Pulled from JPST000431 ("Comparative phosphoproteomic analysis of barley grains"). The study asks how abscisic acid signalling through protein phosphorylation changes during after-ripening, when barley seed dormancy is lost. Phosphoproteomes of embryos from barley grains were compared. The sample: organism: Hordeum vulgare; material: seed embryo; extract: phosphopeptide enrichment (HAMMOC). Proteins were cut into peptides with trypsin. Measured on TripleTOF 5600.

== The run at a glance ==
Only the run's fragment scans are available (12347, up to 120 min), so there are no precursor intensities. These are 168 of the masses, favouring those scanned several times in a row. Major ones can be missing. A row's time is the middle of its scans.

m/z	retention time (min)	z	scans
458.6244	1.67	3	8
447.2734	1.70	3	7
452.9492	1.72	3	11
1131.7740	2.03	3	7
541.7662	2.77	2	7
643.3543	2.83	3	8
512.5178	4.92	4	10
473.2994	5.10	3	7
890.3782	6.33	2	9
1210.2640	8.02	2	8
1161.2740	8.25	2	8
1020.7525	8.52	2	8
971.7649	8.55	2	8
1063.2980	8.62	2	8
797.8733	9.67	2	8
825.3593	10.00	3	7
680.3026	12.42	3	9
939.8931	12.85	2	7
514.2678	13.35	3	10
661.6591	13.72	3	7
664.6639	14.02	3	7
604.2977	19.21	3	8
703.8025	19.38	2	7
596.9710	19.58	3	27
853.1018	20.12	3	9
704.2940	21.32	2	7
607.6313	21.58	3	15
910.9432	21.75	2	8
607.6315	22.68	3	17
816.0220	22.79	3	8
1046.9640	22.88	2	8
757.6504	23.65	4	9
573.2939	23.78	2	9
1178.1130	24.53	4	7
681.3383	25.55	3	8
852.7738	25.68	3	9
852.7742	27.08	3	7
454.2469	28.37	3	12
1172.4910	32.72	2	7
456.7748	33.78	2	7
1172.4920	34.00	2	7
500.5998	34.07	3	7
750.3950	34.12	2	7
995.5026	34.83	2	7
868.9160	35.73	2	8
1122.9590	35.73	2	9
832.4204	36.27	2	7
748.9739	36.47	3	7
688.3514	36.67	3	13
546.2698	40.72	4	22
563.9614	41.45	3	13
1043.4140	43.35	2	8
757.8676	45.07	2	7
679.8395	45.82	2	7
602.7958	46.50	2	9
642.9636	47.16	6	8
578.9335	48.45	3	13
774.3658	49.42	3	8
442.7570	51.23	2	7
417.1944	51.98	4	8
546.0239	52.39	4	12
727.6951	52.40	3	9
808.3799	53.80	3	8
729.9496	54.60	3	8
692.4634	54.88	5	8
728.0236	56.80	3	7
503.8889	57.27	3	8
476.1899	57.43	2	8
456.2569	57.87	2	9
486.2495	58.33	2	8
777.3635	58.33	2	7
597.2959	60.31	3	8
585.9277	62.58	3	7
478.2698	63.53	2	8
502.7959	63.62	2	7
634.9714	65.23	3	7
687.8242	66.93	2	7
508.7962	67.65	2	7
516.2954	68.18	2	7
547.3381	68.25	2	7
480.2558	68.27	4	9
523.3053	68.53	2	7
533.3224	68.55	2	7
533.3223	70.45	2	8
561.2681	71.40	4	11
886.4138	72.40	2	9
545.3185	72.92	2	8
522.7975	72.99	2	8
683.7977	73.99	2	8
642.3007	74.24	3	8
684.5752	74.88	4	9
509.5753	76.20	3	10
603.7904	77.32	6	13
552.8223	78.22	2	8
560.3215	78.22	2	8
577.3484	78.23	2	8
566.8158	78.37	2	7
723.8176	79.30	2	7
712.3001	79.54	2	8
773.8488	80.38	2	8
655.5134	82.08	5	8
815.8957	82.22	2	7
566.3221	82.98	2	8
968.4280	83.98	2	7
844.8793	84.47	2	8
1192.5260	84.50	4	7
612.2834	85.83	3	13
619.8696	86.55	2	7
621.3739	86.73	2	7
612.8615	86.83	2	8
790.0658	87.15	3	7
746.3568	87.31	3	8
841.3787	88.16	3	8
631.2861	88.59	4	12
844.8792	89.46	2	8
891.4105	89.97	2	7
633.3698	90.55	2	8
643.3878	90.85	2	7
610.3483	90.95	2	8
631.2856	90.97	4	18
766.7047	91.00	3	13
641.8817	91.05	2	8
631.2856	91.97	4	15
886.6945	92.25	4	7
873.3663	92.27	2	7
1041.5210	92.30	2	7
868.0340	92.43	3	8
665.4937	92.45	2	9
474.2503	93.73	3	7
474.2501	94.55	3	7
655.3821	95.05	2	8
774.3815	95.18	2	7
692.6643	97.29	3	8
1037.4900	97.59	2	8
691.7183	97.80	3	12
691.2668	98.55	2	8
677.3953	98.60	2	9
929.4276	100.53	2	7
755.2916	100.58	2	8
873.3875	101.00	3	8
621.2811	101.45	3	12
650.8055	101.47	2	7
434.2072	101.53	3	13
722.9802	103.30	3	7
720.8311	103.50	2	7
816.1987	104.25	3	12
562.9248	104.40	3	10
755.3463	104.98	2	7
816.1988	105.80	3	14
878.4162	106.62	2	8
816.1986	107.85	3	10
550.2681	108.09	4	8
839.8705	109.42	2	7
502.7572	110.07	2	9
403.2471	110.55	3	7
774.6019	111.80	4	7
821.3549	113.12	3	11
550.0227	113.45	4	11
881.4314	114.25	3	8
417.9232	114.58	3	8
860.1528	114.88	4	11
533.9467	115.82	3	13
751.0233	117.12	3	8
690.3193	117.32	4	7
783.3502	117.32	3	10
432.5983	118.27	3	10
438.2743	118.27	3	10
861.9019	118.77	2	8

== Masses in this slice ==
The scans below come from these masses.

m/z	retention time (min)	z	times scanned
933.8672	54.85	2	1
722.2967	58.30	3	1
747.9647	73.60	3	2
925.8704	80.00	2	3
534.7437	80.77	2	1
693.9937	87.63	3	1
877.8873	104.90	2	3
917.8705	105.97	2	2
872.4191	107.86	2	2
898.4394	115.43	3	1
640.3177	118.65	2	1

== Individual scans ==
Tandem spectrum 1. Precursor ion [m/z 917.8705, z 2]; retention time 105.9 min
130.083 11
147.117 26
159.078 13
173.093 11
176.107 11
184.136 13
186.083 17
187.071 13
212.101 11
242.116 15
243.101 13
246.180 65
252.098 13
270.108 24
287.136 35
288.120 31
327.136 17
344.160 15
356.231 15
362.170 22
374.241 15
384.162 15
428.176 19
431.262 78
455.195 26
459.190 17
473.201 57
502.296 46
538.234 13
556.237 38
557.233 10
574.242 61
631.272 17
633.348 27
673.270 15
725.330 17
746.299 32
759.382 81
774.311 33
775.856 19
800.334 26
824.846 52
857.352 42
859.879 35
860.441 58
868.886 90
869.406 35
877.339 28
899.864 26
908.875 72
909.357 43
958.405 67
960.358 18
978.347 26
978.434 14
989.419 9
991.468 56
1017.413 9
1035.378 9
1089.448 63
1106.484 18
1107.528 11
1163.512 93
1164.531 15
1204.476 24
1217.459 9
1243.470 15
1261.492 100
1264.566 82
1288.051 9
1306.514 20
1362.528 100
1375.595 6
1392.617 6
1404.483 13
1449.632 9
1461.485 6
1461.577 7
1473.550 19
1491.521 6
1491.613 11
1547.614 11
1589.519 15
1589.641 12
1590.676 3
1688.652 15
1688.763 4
Match: DATGQTGDMTGS[Phospho]MAGQVK, probability 0.99
Peak labels: y2 at 246.180 | y3 at 374.241 | y4 at 431.262 | y5 at 502.296 | y6 at 633.348 | y7 at 800.334 | y8 at 857.352 | y9 at 958.405 | y10 at 1089.448 | y11 at 1204.476 | y12 at 1261.492 | y13 at 1362.528 | y15 at 1547.614 | y15^2+ at 774.311 | y16^2+ at 824.846 | b2 at 187.071 | b3 at 288.120 | b5 at 473.201 | b6 at 574.242 | b7 at 631.272 | b8 at 746.299 | b9 at 877.339 | b14 at 1404.483 | b15 at 1461.485 | b17 at 1688.652 | y3-18 at 356.231 | y8-98 at 759.382 | y9-98 at 860.441 | y10-98 at 991.468 | y11-98 at 1106.484 | y12-98 at 1163.512 | y12-18 at 1243.470 | y13-98 at 1264.566 | y13-17^2+ at 673.270 | y14-98 at 1392.617 | y14-17 at 1473.550 | y15-98 at 1449.632 | y15-98^2+ at 725.330 | y16-98^2+ at 775.856 | b3-18 at 270.108 | b4-18 at 327.136 | b5-18 at 455.195 | b6-18 at 556.237 | b10-18 at 960.358 | b11-18 at 1017.413 | b14-98 at 1306.514 | b16-98 at 1491.613 | b17-98 at 1590.676 | a2 at 159.078 | precursor-98^2+ at 868.886 | precursor-18^2+ at 908.875 | precursor-17^2+ at 909.357 | internal AT at 173.093 | internal TGQ at 287.136

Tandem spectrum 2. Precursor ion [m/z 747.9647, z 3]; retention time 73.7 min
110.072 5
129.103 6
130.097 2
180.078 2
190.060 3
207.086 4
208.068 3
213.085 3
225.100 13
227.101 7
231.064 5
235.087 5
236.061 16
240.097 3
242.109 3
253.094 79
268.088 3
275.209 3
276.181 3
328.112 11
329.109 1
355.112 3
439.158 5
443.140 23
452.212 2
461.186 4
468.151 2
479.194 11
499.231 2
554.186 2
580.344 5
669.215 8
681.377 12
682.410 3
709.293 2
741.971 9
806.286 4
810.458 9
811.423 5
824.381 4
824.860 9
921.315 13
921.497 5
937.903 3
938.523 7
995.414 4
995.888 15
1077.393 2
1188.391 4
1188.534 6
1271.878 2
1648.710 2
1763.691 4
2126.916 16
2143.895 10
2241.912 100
Match: DHPEPDDDSSEQET[Phospho]GTFKK, probability 0.35; else DHPEPDDDSS[Phospho]EQETGTFKK, probability 0.30; else DHPEPDDDS[Phospho]SEQETGTFKK, probability 0.20
Peak labels for the leading candidate: y2 at 275.209 | y5 at 580.344 | y15 at 1763.691 | y17^2+ at 995.414 | b2 at 253.094 | b4 at 479.194 | b4^2+ at 240.097 | b7 at 806.286 | b8 at 921.315 | y1-18 at 129.103 | b2-18 at 235.087 | b4-18 at 461.186 | b10-18 at 1077.393 | a2 at 225.100 | precursor-18^3+ at 741.971 | internal PDD at 328.112 | internal PDDD at 443.140 | immonium H at 110.072

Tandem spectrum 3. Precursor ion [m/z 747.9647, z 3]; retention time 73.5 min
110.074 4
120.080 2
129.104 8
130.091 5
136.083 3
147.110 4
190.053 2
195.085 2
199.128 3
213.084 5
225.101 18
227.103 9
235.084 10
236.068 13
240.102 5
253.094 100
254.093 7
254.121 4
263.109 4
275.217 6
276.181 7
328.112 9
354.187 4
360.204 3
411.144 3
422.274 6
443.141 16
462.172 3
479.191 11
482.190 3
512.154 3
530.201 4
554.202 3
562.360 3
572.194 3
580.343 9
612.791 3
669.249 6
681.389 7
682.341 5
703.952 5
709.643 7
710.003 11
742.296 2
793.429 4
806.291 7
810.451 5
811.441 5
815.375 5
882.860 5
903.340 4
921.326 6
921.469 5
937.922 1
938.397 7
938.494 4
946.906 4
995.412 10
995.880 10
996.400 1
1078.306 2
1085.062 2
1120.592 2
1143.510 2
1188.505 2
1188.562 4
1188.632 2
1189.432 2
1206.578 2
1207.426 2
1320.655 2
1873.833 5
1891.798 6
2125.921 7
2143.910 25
Match: DHPEPDDDS[Phospho]SEQETGTFKK, probability 0.60; else DHPEPDDDSS[Phospho]EQETGTFKK, probability 0.40
Peak labels for the leading candidate: y1 at 147.110 | y3 at 422.274 | y5 at 580.343 | y6 at 681.389 | y7 at 810.451 | y8 at 938.494 | y17^2+ at 995.412 | b2 at 253.094 | b4 at 479.191 | b4^2+ at 240.102 | b7 at 806.291 | b8 at 921.326 | y1-18 at 129.104 | y8-17 at 921.469 | y17-98 at 1891.798 | b2-18 at 235.084 | a2 at 225.101 | precursor-17^3+ at 742.296 | internal PE at 227.103 | internal PDD at 328.112 | internal PDDD at 443.141 | immonium H at 110.074 | immonium F at 120.080

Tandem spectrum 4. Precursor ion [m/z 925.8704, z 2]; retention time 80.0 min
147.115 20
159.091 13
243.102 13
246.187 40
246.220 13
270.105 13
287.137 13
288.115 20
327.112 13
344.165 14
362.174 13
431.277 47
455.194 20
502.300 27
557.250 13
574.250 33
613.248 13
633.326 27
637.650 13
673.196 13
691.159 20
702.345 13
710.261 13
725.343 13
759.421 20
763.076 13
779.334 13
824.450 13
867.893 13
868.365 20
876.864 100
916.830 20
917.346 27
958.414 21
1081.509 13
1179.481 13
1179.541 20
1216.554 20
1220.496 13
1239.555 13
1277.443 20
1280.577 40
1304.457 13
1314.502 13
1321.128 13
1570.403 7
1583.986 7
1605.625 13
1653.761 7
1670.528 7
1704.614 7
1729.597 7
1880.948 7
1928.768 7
Against scan 1, this peptide measures about 16.00 Da heavier. Shared peaks include that scan's b3, b6, y5 and y9.
Match: DATGQTGDM[Oxidation]TGS[Phospho]MAGQVK, probability 0.55; else DATGQTGDM[Oxidation]T[Phospho]GSMAGQVK, probability 0.30
Peak labels for the leading candidate: y1 at 147.115 | y5 at 502.300 | y6 at 633.326 | y9 at 958.414 | y17^2+ at 868.365 | b3 at 288.115 | b6 at 574.250 | b17 at 1704.614 | y13-98 at 1280.577 | b3-18 at 270.105 | b5-18 at 455.194 | b7-18 at 613.248 | precursor-98^2+ at 876.864 | precursor-17^2+ at 917.346 | internal TGQ at 287.137

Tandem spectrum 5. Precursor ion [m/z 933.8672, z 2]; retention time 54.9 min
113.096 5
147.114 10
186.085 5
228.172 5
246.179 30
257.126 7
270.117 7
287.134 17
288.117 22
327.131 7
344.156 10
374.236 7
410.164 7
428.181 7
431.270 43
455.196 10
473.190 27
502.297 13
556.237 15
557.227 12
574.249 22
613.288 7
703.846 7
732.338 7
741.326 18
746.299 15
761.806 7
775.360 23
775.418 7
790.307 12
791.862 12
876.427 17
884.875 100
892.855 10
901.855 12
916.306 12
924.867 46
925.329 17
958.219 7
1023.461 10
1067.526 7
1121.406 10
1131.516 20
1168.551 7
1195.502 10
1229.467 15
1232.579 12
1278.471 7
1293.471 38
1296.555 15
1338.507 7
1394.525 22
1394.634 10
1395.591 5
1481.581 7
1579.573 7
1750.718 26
Against scan 1, this peptide measures about 31.99 Da heavier. Recurring here: that scan's b3, b5, b6, b8, y2, y3, y4 and y5. Moved by the same mass, divided by the ion's charge: that scan's y12 to 1293.471, y13 to 1394.525, y15^2+ to 790.307.
Match: DATGQTGDM[Oxidation]TGS[Phospho]M[Oxidation]AGQVK, probability 0.55; else DATGQTGDM[Oxidation]T[Phospho]GSM[Oxidation]AGQVK, probability 0.45
Peak labels for the leading candidate: y1 at 147.114 | y2 at 246.179 | y3 at 374.236 | y4 at 431.270 | y5 at 502.297 | y12 at 1293.471 | y13 at 1394.525 | y14^2+ at 761.806 | y15^2+ at 790.307 | b3 at 288.117 | b5 at 473.190 | b6 at 574.249 | b8 at 746.299 | y2-18 at 228.172 | y9-98 at 876.427 | y10-98 at 1023.461 | y12-98 at 1195.502 | y13-98 at 1296.555 | y15-98^2+ at 741.326 | b4-18 at 327.131 | b5-18 at 455.196 | b6-18 at 556.237 | b6-17 at 557.227 | b14-98 at 1338.507 | precursor-98^2+ at 884.875 | precursor-18^2+ at 924.867 | internal TGQ at 287.134 | internal GQTG at 344.156

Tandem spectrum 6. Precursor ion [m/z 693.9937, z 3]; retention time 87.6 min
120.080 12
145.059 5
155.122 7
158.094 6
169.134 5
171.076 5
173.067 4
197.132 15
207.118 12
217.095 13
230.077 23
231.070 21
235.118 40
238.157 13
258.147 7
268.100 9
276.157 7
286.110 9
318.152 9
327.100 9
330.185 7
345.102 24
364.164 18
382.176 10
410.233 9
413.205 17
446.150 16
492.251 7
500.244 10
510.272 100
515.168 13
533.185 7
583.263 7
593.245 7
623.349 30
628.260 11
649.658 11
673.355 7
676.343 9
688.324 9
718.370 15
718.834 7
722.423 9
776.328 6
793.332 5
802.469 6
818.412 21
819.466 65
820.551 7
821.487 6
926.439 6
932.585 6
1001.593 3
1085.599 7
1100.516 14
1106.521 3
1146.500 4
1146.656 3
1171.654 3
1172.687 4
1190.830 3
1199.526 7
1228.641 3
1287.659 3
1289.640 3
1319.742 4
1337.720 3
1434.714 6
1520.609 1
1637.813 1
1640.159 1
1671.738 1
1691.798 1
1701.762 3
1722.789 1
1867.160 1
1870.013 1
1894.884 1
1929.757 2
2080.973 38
Match: GGDDTSIFSTS[Phospho]LPVLPHEK, probability 0.40; else GGDDTSIFS[Phospho]TSLPVLPHEK, probability 0.30; else GGDDTSIFST[Phospho]SLPVLPHEK, probability 0.25
Peak labels for the leading candidate: y2 at 276.157 | y4 at 510.272 | y5 at 623.349 | y6 at 722.423 | y7 at 819.466 | y7^2+ at 410.233 | y11 at 1287.659 | y12 at 1434.714 | b3 at 230.077 | b4 at 345.102 | b5 at 446.150 | b6 at 533.185 | b8 at 793.332 | y2-18 at 258.147 | y4-18 at 492.251 | y9-98 at 1001.593 | b6-18 at 515.168 | b7-18 at 628.260 | precursor-17^3+ at 688.324 | internal PH at 235.118 | internal PHE at 364.164 | immonium F at 120.080

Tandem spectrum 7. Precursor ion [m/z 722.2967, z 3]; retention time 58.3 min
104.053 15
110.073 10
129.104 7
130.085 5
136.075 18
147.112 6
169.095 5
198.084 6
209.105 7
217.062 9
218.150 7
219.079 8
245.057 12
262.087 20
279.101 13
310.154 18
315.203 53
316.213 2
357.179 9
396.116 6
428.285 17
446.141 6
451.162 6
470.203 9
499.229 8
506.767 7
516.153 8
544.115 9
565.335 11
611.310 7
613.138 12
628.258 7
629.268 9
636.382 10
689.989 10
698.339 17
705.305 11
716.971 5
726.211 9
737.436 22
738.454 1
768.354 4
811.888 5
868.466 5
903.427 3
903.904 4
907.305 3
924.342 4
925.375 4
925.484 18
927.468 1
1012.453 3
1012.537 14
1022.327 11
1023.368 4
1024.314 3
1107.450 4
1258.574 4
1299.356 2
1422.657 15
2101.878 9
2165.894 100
Match: M[Oxidation]NS[Phospho]DSIYDMSGMTAHLPAK, probability 0.90; else M[Oxidation]NSDS[Phospho]IYDMSGMTAHLPAK, probability 0.05
Peak labels for the leading candidate: y1 at 147.112 | y2 at 218.150 | y3 at 315.203 | y4 at 428.285 | y5 at 565.335 | y6 at 636.382 | y7 at 737.436 | y8 at 868.466 | y9 at 925.484 | y10 at 1012.537 | y10^2+ at 506.767 | y12 at 1258.574 | b2 at 262.087 | b4 at 544.115 | b7 at 907.305 | b8 at 1022.327 | y1-18 at 129.104 | y1-17 at 130.085 | y17-98^2+ at 903.427 | b2-17 at 245.057 | b4-98 at 446.141 | b5-18 at 613.138 | b6-18 at 726.211 | b8-98 at 924.342 | b17-98^2+ at 925.375 | internal AH at 209.105 | internal MS at 219.079 | internal TAH at 310.154 | immonium M at 104.053 | immonium H at 110.073 | immonium Y at 136.075

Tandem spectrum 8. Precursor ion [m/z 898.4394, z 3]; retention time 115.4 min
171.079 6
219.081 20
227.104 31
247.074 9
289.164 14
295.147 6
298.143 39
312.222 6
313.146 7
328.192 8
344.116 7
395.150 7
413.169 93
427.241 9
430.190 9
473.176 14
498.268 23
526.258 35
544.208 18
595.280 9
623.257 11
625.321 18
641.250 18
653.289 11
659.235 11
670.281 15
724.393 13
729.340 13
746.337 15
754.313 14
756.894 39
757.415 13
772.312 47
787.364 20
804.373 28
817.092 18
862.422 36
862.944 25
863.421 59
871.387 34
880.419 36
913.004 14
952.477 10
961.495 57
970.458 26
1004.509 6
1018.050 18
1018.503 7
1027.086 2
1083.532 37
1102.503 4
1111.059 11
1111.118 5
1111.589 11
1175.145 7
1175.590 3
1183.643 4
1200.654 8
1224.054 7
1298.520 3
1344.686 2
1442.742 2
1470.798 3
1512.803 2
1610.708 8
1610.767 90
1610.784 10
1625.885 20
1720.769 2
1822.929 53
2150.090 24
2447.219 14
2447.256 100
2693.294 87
Match: DMPEADIVVLPAGSPVTLDFRT[Phospho]NR, probability 0.55; else DMPEADIVVLPAGSPVT[Phospho]LDFRTNR, probability 0.35; else DMPEADIVVLPAGS[Phospho]PVTLDFRTNR, probability 0.05
Peak labels for the leading candidate: y2 at 289.164 | y8 at 1102.503 | y14 at 1610.767 | y15^2+ at 862.422 | y16 at 1822.929 | y17^2+ at 961.495 | y18^2+ at 1018.050 | y19 at 2150.090 | y20^2+ at 1111.059 | y21^2+ at 1175.590 | y22 at 2447.219 | b2 at 247.074 | b4 at 473.176 | b5 at 544.208 | b6 at 659.235 | b7 at 772.312 | b8 at 871.387 | b9 at 970.458 | b10 at 1083.532 | y8-98 at 1004.509 | y10-98 at 1200.654 | y12-98 at 1344.686 | y14-98 at 1512.803 | y14-98^2+ at 756.894 | y15-98 at 1625.885 | y17-18^2+ at 952.477 | y22-98^2+ at 1175.145 | b7-18 at 754.313 | a2 at 219.081 | precursor at 2693.294 | internal PE at 227.104 | internal PEAD at 413.169 | internal PEADIV at 625.321

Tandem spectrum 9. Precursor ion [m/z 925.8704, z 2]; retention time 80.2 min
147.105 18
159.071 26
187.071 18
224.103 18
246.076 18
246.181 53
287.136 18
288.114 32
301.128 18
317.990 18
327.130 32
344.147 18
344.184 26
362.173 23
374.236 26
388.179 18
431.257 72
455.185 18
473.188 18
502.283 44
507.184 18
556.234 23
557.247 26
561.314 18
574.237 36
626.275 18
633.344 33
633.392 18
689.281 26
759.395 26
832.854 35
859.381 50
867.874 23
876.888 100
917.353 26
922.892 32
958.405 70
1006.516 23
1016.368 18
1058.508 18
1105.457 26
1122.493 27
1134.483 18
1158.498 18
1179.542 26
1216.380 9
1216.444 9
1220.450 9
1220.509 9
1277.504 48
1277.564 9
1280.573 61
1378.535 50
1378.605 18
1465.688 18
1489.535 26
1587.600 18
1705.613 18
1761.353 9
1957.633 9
Relative to scan 1, this peptide measures about 16.00 Da heavier. The peaks in common include that scan's b2, b3, b6, y2, y3, y4, y6 and y9. Moved by the same mass: scan 1's y10 to 1105.457, y11 to 1220.450, y12 to 1277.504, y13 to 1378.535.
Match: DATGQTGDM[Oxidation]TGS[Phospho]MAGQVK, probability 0.85; else DATGQTGDM[Oxidation]T[Phospho]GSMAGQVK, probability 0.15
Peak labels for the leading candidate: y2 at 246.181 | y3 at 374.236 | y4 at 431.257 | y6 at 633.344 | y9 at 958.405 | y10 at 1105.457 | y11 at 1220.450 | y12 at 1277.504 | y13 at 1378.535 | b2 at 187.071 | b3 at 288.114 | b6 at 574.237 | y8-98 at 759.395 | y11-98 at 1122.493 | y13-98 at 1280.573 | b4-18 at 327.130 | b5-18 at 455.185 | b6-18 at 556.234 | precursor-98^2+ at 876.888 | precursor-17^2+ at 917.353 | internal TGQ at 287.136 | internal TGQT at 388.179

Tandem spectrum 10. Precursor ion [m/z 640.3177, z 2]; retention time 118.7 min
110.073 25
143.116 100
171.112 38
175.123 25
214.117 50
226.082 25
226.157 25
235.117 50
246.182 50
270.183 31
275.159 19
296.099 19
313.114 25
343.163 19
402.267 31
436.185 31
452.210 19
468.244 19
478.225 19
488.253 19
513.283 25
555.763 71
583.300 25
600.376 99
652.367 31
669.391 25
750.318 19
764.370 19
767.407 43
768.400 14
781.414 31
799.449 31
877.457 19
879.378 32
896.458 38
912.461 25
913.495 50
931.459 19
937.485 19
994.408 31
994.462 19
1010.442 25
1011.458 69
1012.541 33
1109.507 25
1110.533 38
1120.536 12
Match: GIVNES[Phospho]PTGVVK, probability 0.99
Peak labels: y2 at 246.182 | y4 at 402.267 | y6 at 600.376 | y9 at 1010.442 | y10 at 1109.507 | b2 at 171.112 | b3 at 270.183 | y7-98 at 669.391 | y8-17 at 879.378 | y9-98 at 912.461 | a2 at 143.116

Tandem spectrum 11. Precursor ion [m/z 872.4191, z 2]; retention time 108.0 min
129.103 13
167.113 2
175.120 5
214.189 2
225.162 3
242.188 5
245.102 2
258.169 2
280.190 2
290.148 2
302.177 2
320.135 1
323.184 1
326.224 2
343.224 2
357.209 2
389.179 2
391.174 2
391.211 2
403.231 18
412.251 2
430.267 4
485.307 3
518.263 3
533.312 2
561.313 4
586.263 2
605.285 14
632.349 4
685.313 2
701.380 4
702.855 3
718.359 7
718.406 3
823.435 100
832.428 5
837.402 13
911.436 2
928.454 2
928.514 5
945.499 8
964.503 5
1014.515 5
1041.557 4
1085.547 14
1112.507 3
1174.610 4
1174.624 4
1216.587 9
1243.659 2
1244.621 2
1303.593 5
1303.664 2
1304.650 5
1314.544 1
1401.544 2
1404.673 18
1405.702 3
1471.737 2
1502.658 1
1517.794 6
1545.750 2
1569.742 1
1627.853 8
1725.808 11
Match: KLTSMAS[Phospho]NIISDLDR, probability 0.98
Peak labels: y1 at 175.120 | y2 at 290.148 | y3 at 403.231 | y4 at 518.263 | y5 at 605.285 | y6 at 718.359 | y8 at 945.499 | y9 at 1112.507 | y13 at 1502.658 | b2 at 242.188 | b4 at 430.267 | b5 at 561.313 | b6 at 632.349 | b14 at 1569.742 | y9-98 at 1014.515 | y10-98 at 1085.547 | y11-98 at 1216.587 | y12-98 at 1303.664 | y13-98 at 1404.673 | y13-98^2+ at 702.855 | y14-98 at 1517.794 | b2-17 at 225.162 | b4-18 at 412.251 | b7-98 at 701.380 | b7-18^2+ at 391.174 | b9-98 at 928.514 | b10-98 at 1041.557 | b12-98 at 1243.659 | b14-98 at 1471.737 | a2 at 214.189 | a5 at 533.312 | precursor-98^2+ at 823.435

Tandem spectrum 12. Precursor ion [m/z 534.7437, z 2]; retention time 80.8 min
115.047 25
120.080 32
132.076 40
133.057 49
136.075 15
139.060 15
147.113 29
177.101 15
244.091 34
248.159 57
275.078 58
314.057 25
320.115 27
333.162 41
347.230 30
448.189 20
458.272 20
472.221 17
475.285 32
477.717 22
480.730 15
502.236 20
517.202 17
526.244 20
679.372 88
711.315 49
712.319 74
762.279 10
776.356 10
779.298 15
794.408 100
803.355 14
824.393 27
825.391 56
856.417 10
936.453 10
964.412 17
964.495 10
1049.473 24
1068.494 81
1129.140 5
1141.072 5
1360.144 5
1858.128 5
Match: NC[Carbamidomethyl]DGFQVTK, probability 0.99
Peak labels: y1 at 147.113 | y2 at 248.159 | y3 at 347.230 | y4 at 475.285 | y6 at 679.372 | y7 at 794.408 | y8^2+ at 477.717 | b2 at 275.078 | immonium F at 120.080

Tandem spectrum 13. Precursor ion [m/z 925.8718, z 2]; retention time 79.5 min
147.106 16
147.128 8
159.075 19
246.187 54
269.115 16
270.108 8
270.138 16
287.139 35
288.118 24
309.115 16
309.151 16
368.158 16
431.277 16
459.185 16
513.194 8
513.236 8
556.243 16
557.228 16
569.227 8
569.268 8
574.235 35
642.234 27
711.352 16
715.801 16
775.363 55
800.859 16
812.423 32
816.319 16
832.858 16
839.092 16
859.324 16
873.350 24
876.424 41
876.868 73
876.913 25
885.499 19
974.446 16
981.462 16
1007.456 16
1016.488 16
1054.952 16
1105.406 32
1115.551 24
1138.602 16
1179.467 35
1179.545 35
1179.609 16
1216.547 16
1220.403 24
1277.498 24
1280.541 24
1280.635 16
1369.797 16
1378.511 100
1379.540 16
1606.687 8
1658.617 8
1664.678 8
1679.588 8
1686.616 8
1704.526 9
The same precursor as scan 9. A modification may sit on another residue here, which would move the fragments between the two sites. Shared peaks include that scan's b3, b6, y12 and y13.
Match: DATGQTGDMTGS[Phospho]M[Oxidation]AGQVK, probability 0.99
Peak labels: y7 at 816.319 | y8 at 873.350 | y12 at 1277.498 | y13 at 1378.511 | y16 at 1664.678 | b3 at 288.118 | b6 at 574.235 | y8-98 at 775.363 | y9-98 at 876.424 | y10-98 at 1007.456 | y13-98 at 1280.541 | b3-18 at 270.108 | b6-18 at 556.243 | b6-17 at 557.228 | b9-18 at 859.324 | b15-98 at 1379.540 | b17-18 at 1686.616 | a2 at 159.075 | precursor-98^2+ at 876.868

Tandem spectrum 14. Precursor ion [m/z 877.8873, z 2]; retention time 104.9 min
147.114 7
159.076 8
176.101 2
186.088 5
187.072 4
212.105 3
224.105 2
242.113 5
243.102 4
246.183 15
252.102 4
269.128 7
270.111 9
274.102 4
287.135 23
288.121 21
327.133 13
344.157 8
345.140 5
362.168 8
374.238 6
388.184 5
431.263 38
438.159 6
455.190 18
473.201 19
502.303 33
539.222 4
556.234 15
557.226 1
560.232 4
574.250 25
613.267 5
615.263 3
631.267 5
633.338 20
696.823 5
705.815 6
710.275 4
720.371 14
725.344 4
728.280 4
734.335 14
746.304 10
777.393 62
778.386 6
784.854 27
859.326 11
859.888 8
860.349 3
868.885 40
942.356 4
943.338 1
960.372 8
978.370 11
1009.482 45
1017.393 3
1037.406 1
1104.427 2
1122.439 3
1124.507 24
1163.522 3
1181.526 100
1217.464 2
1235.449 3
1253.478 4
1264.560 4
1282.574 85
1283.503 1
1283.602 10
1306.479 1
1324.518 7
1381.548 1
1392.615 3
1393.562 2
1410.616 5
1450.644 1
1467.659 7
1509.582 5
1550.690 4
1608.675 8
Relative to scan 1, the neutral mass is about 79.97 Da lighter. Shared peaks include that scan's b6, b7, b8, y2, y3, y4, y5 and y6. Moved by the same mass: that scan's b14 to 1324.518, b15 to 1381.548, b17 to 1608.675, y7 to 720.371, y8 to 777.393.
Match: DATGQTGDMTGSMAGQVK, probability 0.99
Peak labels: y1 at 147.114 | y2 at 246.183 | y3 at 374.238 | y4 at 431.263 | y5 at 502.303 | y6 at 633.338 | y7 at 720.371 | y8 at 777.393 | y10 at 1009.482 | y11 at 1124.507 | y12 at 1181.526 | y13 at 1282.574 | y14 at 1410.616 | y14^2+ at 705.815 | y15 at 1467.659 | y15^2+ at 734.335 | y16^2+ at 784.854 | b2 at 187.072 | b3 at 288.121 | b4 at 345.140 | b5 at 473.201 | b6 at 574.250 | b7 at 631.267 | b8 at 746.304 | b10 at 978.370 | b12 at 1122.439 | b13 at 1253.478 | b14 at 1324.518 | b15 at 1381.548 | b16 at 1509.582 | b17 at 1608.675 | y12-18 at 1163.522 | y13-18 at 1264.560 | y14-18 at 1392.615 | y14-18^2+ at 696.823 | y15-17 at 1450.644 | y16-18 at 1550.690 | b3-18 at 270.111 | b4-18 at 327.133 | b5-18 at 455.190 | b6-18 at 556.234 | b6-17 at 557.226 | b7-18 at 613.267 | b8-18 at 728.280 | b9-18 at 859.326 | b10-18 at 960.372 | b11-18 at 1017.393 | b12-18 at 1104.427 | b13-18 at 1235.449 | b14-18 at 1306.479 | a2 at 159.076 | precursor-18^2+ at 868.885 | internal GQ at 186.088 | internal TGD at 274.102 | internal TGQ at 287.135 | internal GQTG at 344.157 | internal TGQT at 388.184

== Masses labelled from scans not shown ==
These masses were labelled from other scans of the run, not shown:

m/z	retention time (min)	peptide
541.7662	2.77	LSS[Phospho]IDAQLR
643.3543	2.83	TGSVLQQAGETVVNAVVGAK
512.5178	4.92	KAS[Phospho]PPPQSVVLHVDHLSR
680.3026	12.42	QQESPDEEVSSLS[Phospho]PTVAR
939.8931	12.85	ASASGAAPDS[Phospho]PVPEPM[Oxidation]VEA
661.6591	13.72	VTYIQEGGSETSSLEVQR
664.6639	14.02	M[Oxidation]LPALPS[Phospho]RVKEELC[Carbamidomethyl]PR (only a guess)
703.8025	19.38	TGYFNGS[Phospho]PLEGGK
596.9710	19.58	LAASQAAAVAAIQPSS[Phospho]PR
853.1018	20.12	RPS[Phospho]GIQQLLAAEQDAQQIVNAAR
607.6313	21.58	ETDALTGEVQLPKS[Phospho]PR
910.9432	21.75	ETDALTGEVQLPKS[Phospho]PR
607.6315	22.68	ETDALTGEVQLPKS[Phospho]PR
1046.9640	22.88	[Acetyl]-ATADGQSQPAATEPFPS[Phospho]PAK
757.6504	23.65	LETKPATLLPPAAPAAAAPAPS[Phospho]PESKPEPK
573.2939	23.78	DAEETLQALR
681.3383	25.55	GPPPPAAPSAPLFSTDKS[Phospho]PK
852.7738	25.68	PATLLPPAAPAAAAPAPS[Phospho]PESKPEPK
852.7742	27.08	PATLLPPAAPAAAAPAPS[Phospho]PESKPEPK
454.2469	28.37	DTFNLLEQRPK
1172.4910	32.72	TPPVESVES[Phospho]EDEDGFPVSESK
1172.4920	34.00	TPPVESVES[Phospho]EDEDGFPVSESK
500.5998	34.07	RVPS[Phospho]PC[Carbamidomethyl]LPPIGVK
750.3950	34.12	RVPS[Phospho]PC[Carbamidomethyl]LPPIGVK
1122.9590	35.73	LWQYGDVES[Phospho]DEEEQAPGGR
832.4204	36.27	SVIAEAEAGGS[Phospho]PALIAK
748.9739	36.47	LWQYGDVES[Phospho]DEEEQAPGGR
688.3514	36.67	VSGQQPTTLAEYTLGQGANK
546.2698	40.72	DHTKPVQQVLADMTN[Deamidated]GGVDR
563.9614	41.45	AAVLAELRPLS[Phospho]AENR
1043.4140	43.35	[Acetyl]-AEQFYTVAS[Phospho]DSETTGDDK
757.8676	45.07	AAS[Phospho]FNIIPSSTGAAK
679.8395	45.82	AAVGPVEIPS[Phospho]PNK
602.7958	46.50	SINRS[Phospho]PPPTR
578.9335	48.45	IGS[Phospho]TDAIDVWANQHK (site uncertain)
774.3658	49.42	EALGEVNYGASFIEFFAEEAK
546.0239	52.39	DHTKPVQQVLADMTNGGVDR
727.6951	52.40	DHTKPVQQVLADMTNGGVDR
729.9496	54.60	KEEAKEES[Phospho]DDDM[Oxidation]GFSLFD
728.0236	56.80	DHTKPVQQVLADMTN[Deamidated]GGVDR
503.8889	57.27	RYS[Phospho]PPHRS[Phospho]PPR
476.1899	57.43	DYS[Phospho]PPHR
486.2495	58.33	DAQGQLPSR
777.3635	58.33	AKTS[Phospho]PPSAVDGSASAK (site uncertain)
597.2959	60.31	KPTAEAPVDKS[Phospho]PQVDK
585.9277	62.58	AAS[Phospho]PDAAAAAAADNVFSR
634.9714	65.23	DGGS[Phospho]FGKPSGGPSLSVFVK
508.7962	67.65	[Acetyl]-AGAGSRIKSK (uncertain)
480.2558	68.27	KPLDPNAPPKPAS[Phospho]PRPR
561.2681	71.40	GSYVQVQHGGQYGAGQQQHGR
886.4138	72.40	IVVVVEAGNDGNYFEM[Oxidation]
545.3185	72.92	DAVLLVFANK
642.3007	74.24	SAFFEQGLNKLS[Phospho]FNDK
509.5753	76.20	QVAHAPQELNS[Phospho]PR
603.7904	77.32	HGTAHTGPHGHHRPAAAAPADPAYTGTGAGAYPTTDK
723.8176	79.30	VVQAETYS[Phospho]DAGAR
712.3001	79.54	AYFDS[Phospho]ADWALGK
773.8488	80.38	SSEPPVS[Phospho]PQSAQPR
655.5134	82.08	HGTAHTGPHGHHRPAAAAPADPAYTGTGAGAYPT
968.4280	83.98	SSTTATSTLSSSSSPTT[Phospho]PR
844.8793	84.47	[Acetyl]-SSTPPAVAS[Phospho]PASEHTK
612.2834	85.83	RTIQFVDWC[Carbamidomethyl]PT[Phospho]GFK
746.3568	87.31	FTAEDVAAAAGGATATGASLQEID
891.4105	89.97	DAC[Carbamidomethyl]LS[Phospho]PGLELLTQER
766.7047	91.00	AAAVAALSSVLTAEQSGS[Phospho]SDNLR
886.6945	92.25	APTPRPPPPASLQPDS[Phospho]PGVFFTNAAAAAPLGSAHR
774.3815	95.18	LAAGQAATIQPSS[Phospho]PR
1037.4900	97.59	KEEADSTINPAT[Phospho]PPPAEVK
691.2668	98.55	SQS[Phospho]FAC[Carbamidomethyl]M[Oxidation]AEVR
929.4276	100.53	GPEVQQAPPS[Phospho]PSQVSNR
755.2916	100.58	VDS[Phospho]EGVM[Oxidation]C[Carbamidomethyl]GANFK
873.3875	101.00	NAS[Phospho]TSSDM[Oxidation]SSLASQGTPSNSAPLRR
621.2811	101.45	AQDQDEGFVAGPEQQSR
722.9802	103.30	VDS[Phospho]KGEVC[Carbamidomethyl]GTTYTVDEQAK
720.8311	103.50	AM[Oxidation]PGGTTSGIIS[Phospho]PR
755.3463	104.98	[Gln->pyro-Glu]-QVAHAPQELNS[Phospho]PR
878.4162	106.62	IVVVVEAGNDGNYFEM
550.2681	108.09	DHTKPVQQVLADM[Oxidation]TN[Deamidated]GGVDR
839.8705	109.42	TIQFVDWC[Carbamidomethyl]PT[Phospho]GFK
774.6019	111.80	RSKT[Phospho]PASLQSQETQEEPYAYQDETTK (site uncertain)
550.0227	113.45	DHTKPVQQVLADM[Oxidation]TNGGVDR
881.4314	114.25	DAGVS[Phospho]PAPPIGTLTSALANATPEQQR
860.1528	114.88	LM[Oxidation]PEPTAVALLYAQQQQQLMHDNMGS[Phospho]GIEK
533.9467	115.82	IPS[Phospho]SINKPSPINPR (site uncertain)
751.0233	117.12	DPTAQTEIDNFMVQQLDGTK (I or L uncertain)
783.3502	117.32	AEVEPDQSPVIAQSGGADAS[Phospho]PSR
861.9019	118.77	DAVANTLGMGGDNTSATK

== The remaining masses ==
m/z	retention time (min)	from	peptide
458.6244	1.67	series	likely a PEG-type polymer or detergent, one of a series with steps of C2H4O
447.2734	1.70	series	likely a PEG-type polymer or detergent, one of a series with steps of C2H4O
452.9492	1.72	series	likely a PEG-type polymer or detergent, one of a series with steps of C2H4O
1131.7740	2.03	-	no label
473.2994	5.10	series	likely a PEG-type polymer or detergent, one of a series with steps of C2H4O
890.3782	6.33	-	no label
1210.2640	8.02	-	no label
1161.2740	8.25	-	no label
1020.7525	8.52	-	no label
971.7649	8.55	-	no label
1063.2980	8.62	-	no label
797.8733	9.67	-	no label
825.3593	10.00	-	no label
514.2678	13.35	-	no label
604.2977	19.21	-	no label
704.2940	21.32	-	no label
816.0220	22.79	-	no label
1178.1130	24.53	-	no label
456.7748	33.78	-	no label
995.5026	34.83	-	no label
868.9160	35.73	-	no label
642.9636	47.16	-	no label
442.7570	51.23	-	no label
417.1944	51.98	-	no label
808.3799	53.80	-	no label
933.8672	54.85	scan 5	DATGQTGDM[Oxidation]TGS[Phospho]M[Oxidation]AGQVK (site uncertain)
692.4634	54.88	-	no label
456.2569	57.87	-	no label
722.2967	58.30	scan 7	M[Oxidation]NS[Phospho]DSIYDMSGMTAHLPAK (site uncertain)
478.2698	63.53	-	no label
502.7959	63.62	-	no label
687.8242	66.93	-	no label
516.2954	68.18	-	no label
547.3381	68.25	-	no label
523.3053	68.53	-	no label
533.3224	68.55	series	likely a PEG-type polymer or detergent, one of a series with steps of C2H4O
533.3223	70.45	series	likely a PEG-type polymer or detergent, one of a series with steps of C2H4O
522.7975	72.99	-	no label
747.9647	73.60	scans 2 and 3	DHPEPDDDS[Phospho]SEQETGTFKK (site uncertain)
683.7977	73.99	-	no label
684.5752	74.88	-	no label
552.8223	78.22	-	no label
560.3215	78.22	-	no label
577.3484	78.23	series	likely a PEG-type polymer or detergent, one of a series with steps of C2H4O
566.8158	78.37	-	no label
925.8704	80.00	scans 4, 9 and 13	DATGQTGDMTGS[Phospho]M[Oxidation]AGQVK
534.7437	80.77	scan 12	NC[Carbamidomethyl]DGFQVTK
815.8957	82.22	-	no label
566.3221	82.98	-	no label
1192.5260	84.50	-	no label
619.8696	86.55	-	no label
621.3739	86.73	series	likely a PEG-type polymer or detergent, one of a series with steps of C2H4O
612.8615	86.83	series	likely a PEG-type polymer or detergent, one of a series with steps of C2H4O
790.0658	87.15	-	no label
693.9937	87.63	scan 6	GGDDTSIFSTS[Phospho]LPVLPHEK (site uncertain)
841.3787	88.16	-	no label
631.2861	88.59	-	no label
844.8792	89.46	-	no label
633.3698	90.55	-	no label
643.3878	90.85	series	likely a PEG-type polymer or detergent, one of a series with steps of C2H4O
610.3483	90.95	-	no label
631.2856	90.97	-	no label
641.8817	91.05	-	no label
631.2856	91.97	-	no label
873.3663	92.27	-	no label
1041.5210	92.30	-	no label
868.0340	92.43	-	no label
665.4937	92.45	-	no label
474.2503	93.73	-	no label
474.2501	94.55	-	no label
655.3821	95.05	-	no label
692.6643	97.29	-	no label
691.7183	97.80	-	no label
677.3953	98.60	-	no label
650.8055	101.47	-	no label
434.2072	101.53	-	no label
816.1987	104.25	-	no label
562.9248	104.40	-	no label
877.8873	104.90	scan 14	DATGQTGDMTGSMAGQVK
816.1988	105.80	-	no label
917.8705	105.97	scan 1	DATGQTGDMTGS[Phospho]MAGQVK
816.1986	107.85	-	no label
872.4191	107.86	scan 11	KLTSMAS[Phospho]NIISDLDR
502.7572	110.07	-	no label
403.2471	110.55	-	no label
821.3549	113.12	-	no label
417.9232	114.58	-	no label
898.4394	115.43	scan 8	DMPEADIVVLPAGSPVTLDFRT[Phospho]NR (site uncertain)
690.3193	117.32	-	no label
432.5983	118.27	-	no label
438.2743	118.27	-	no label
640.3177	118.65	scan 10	GIVNES[Phospho]PTGVVK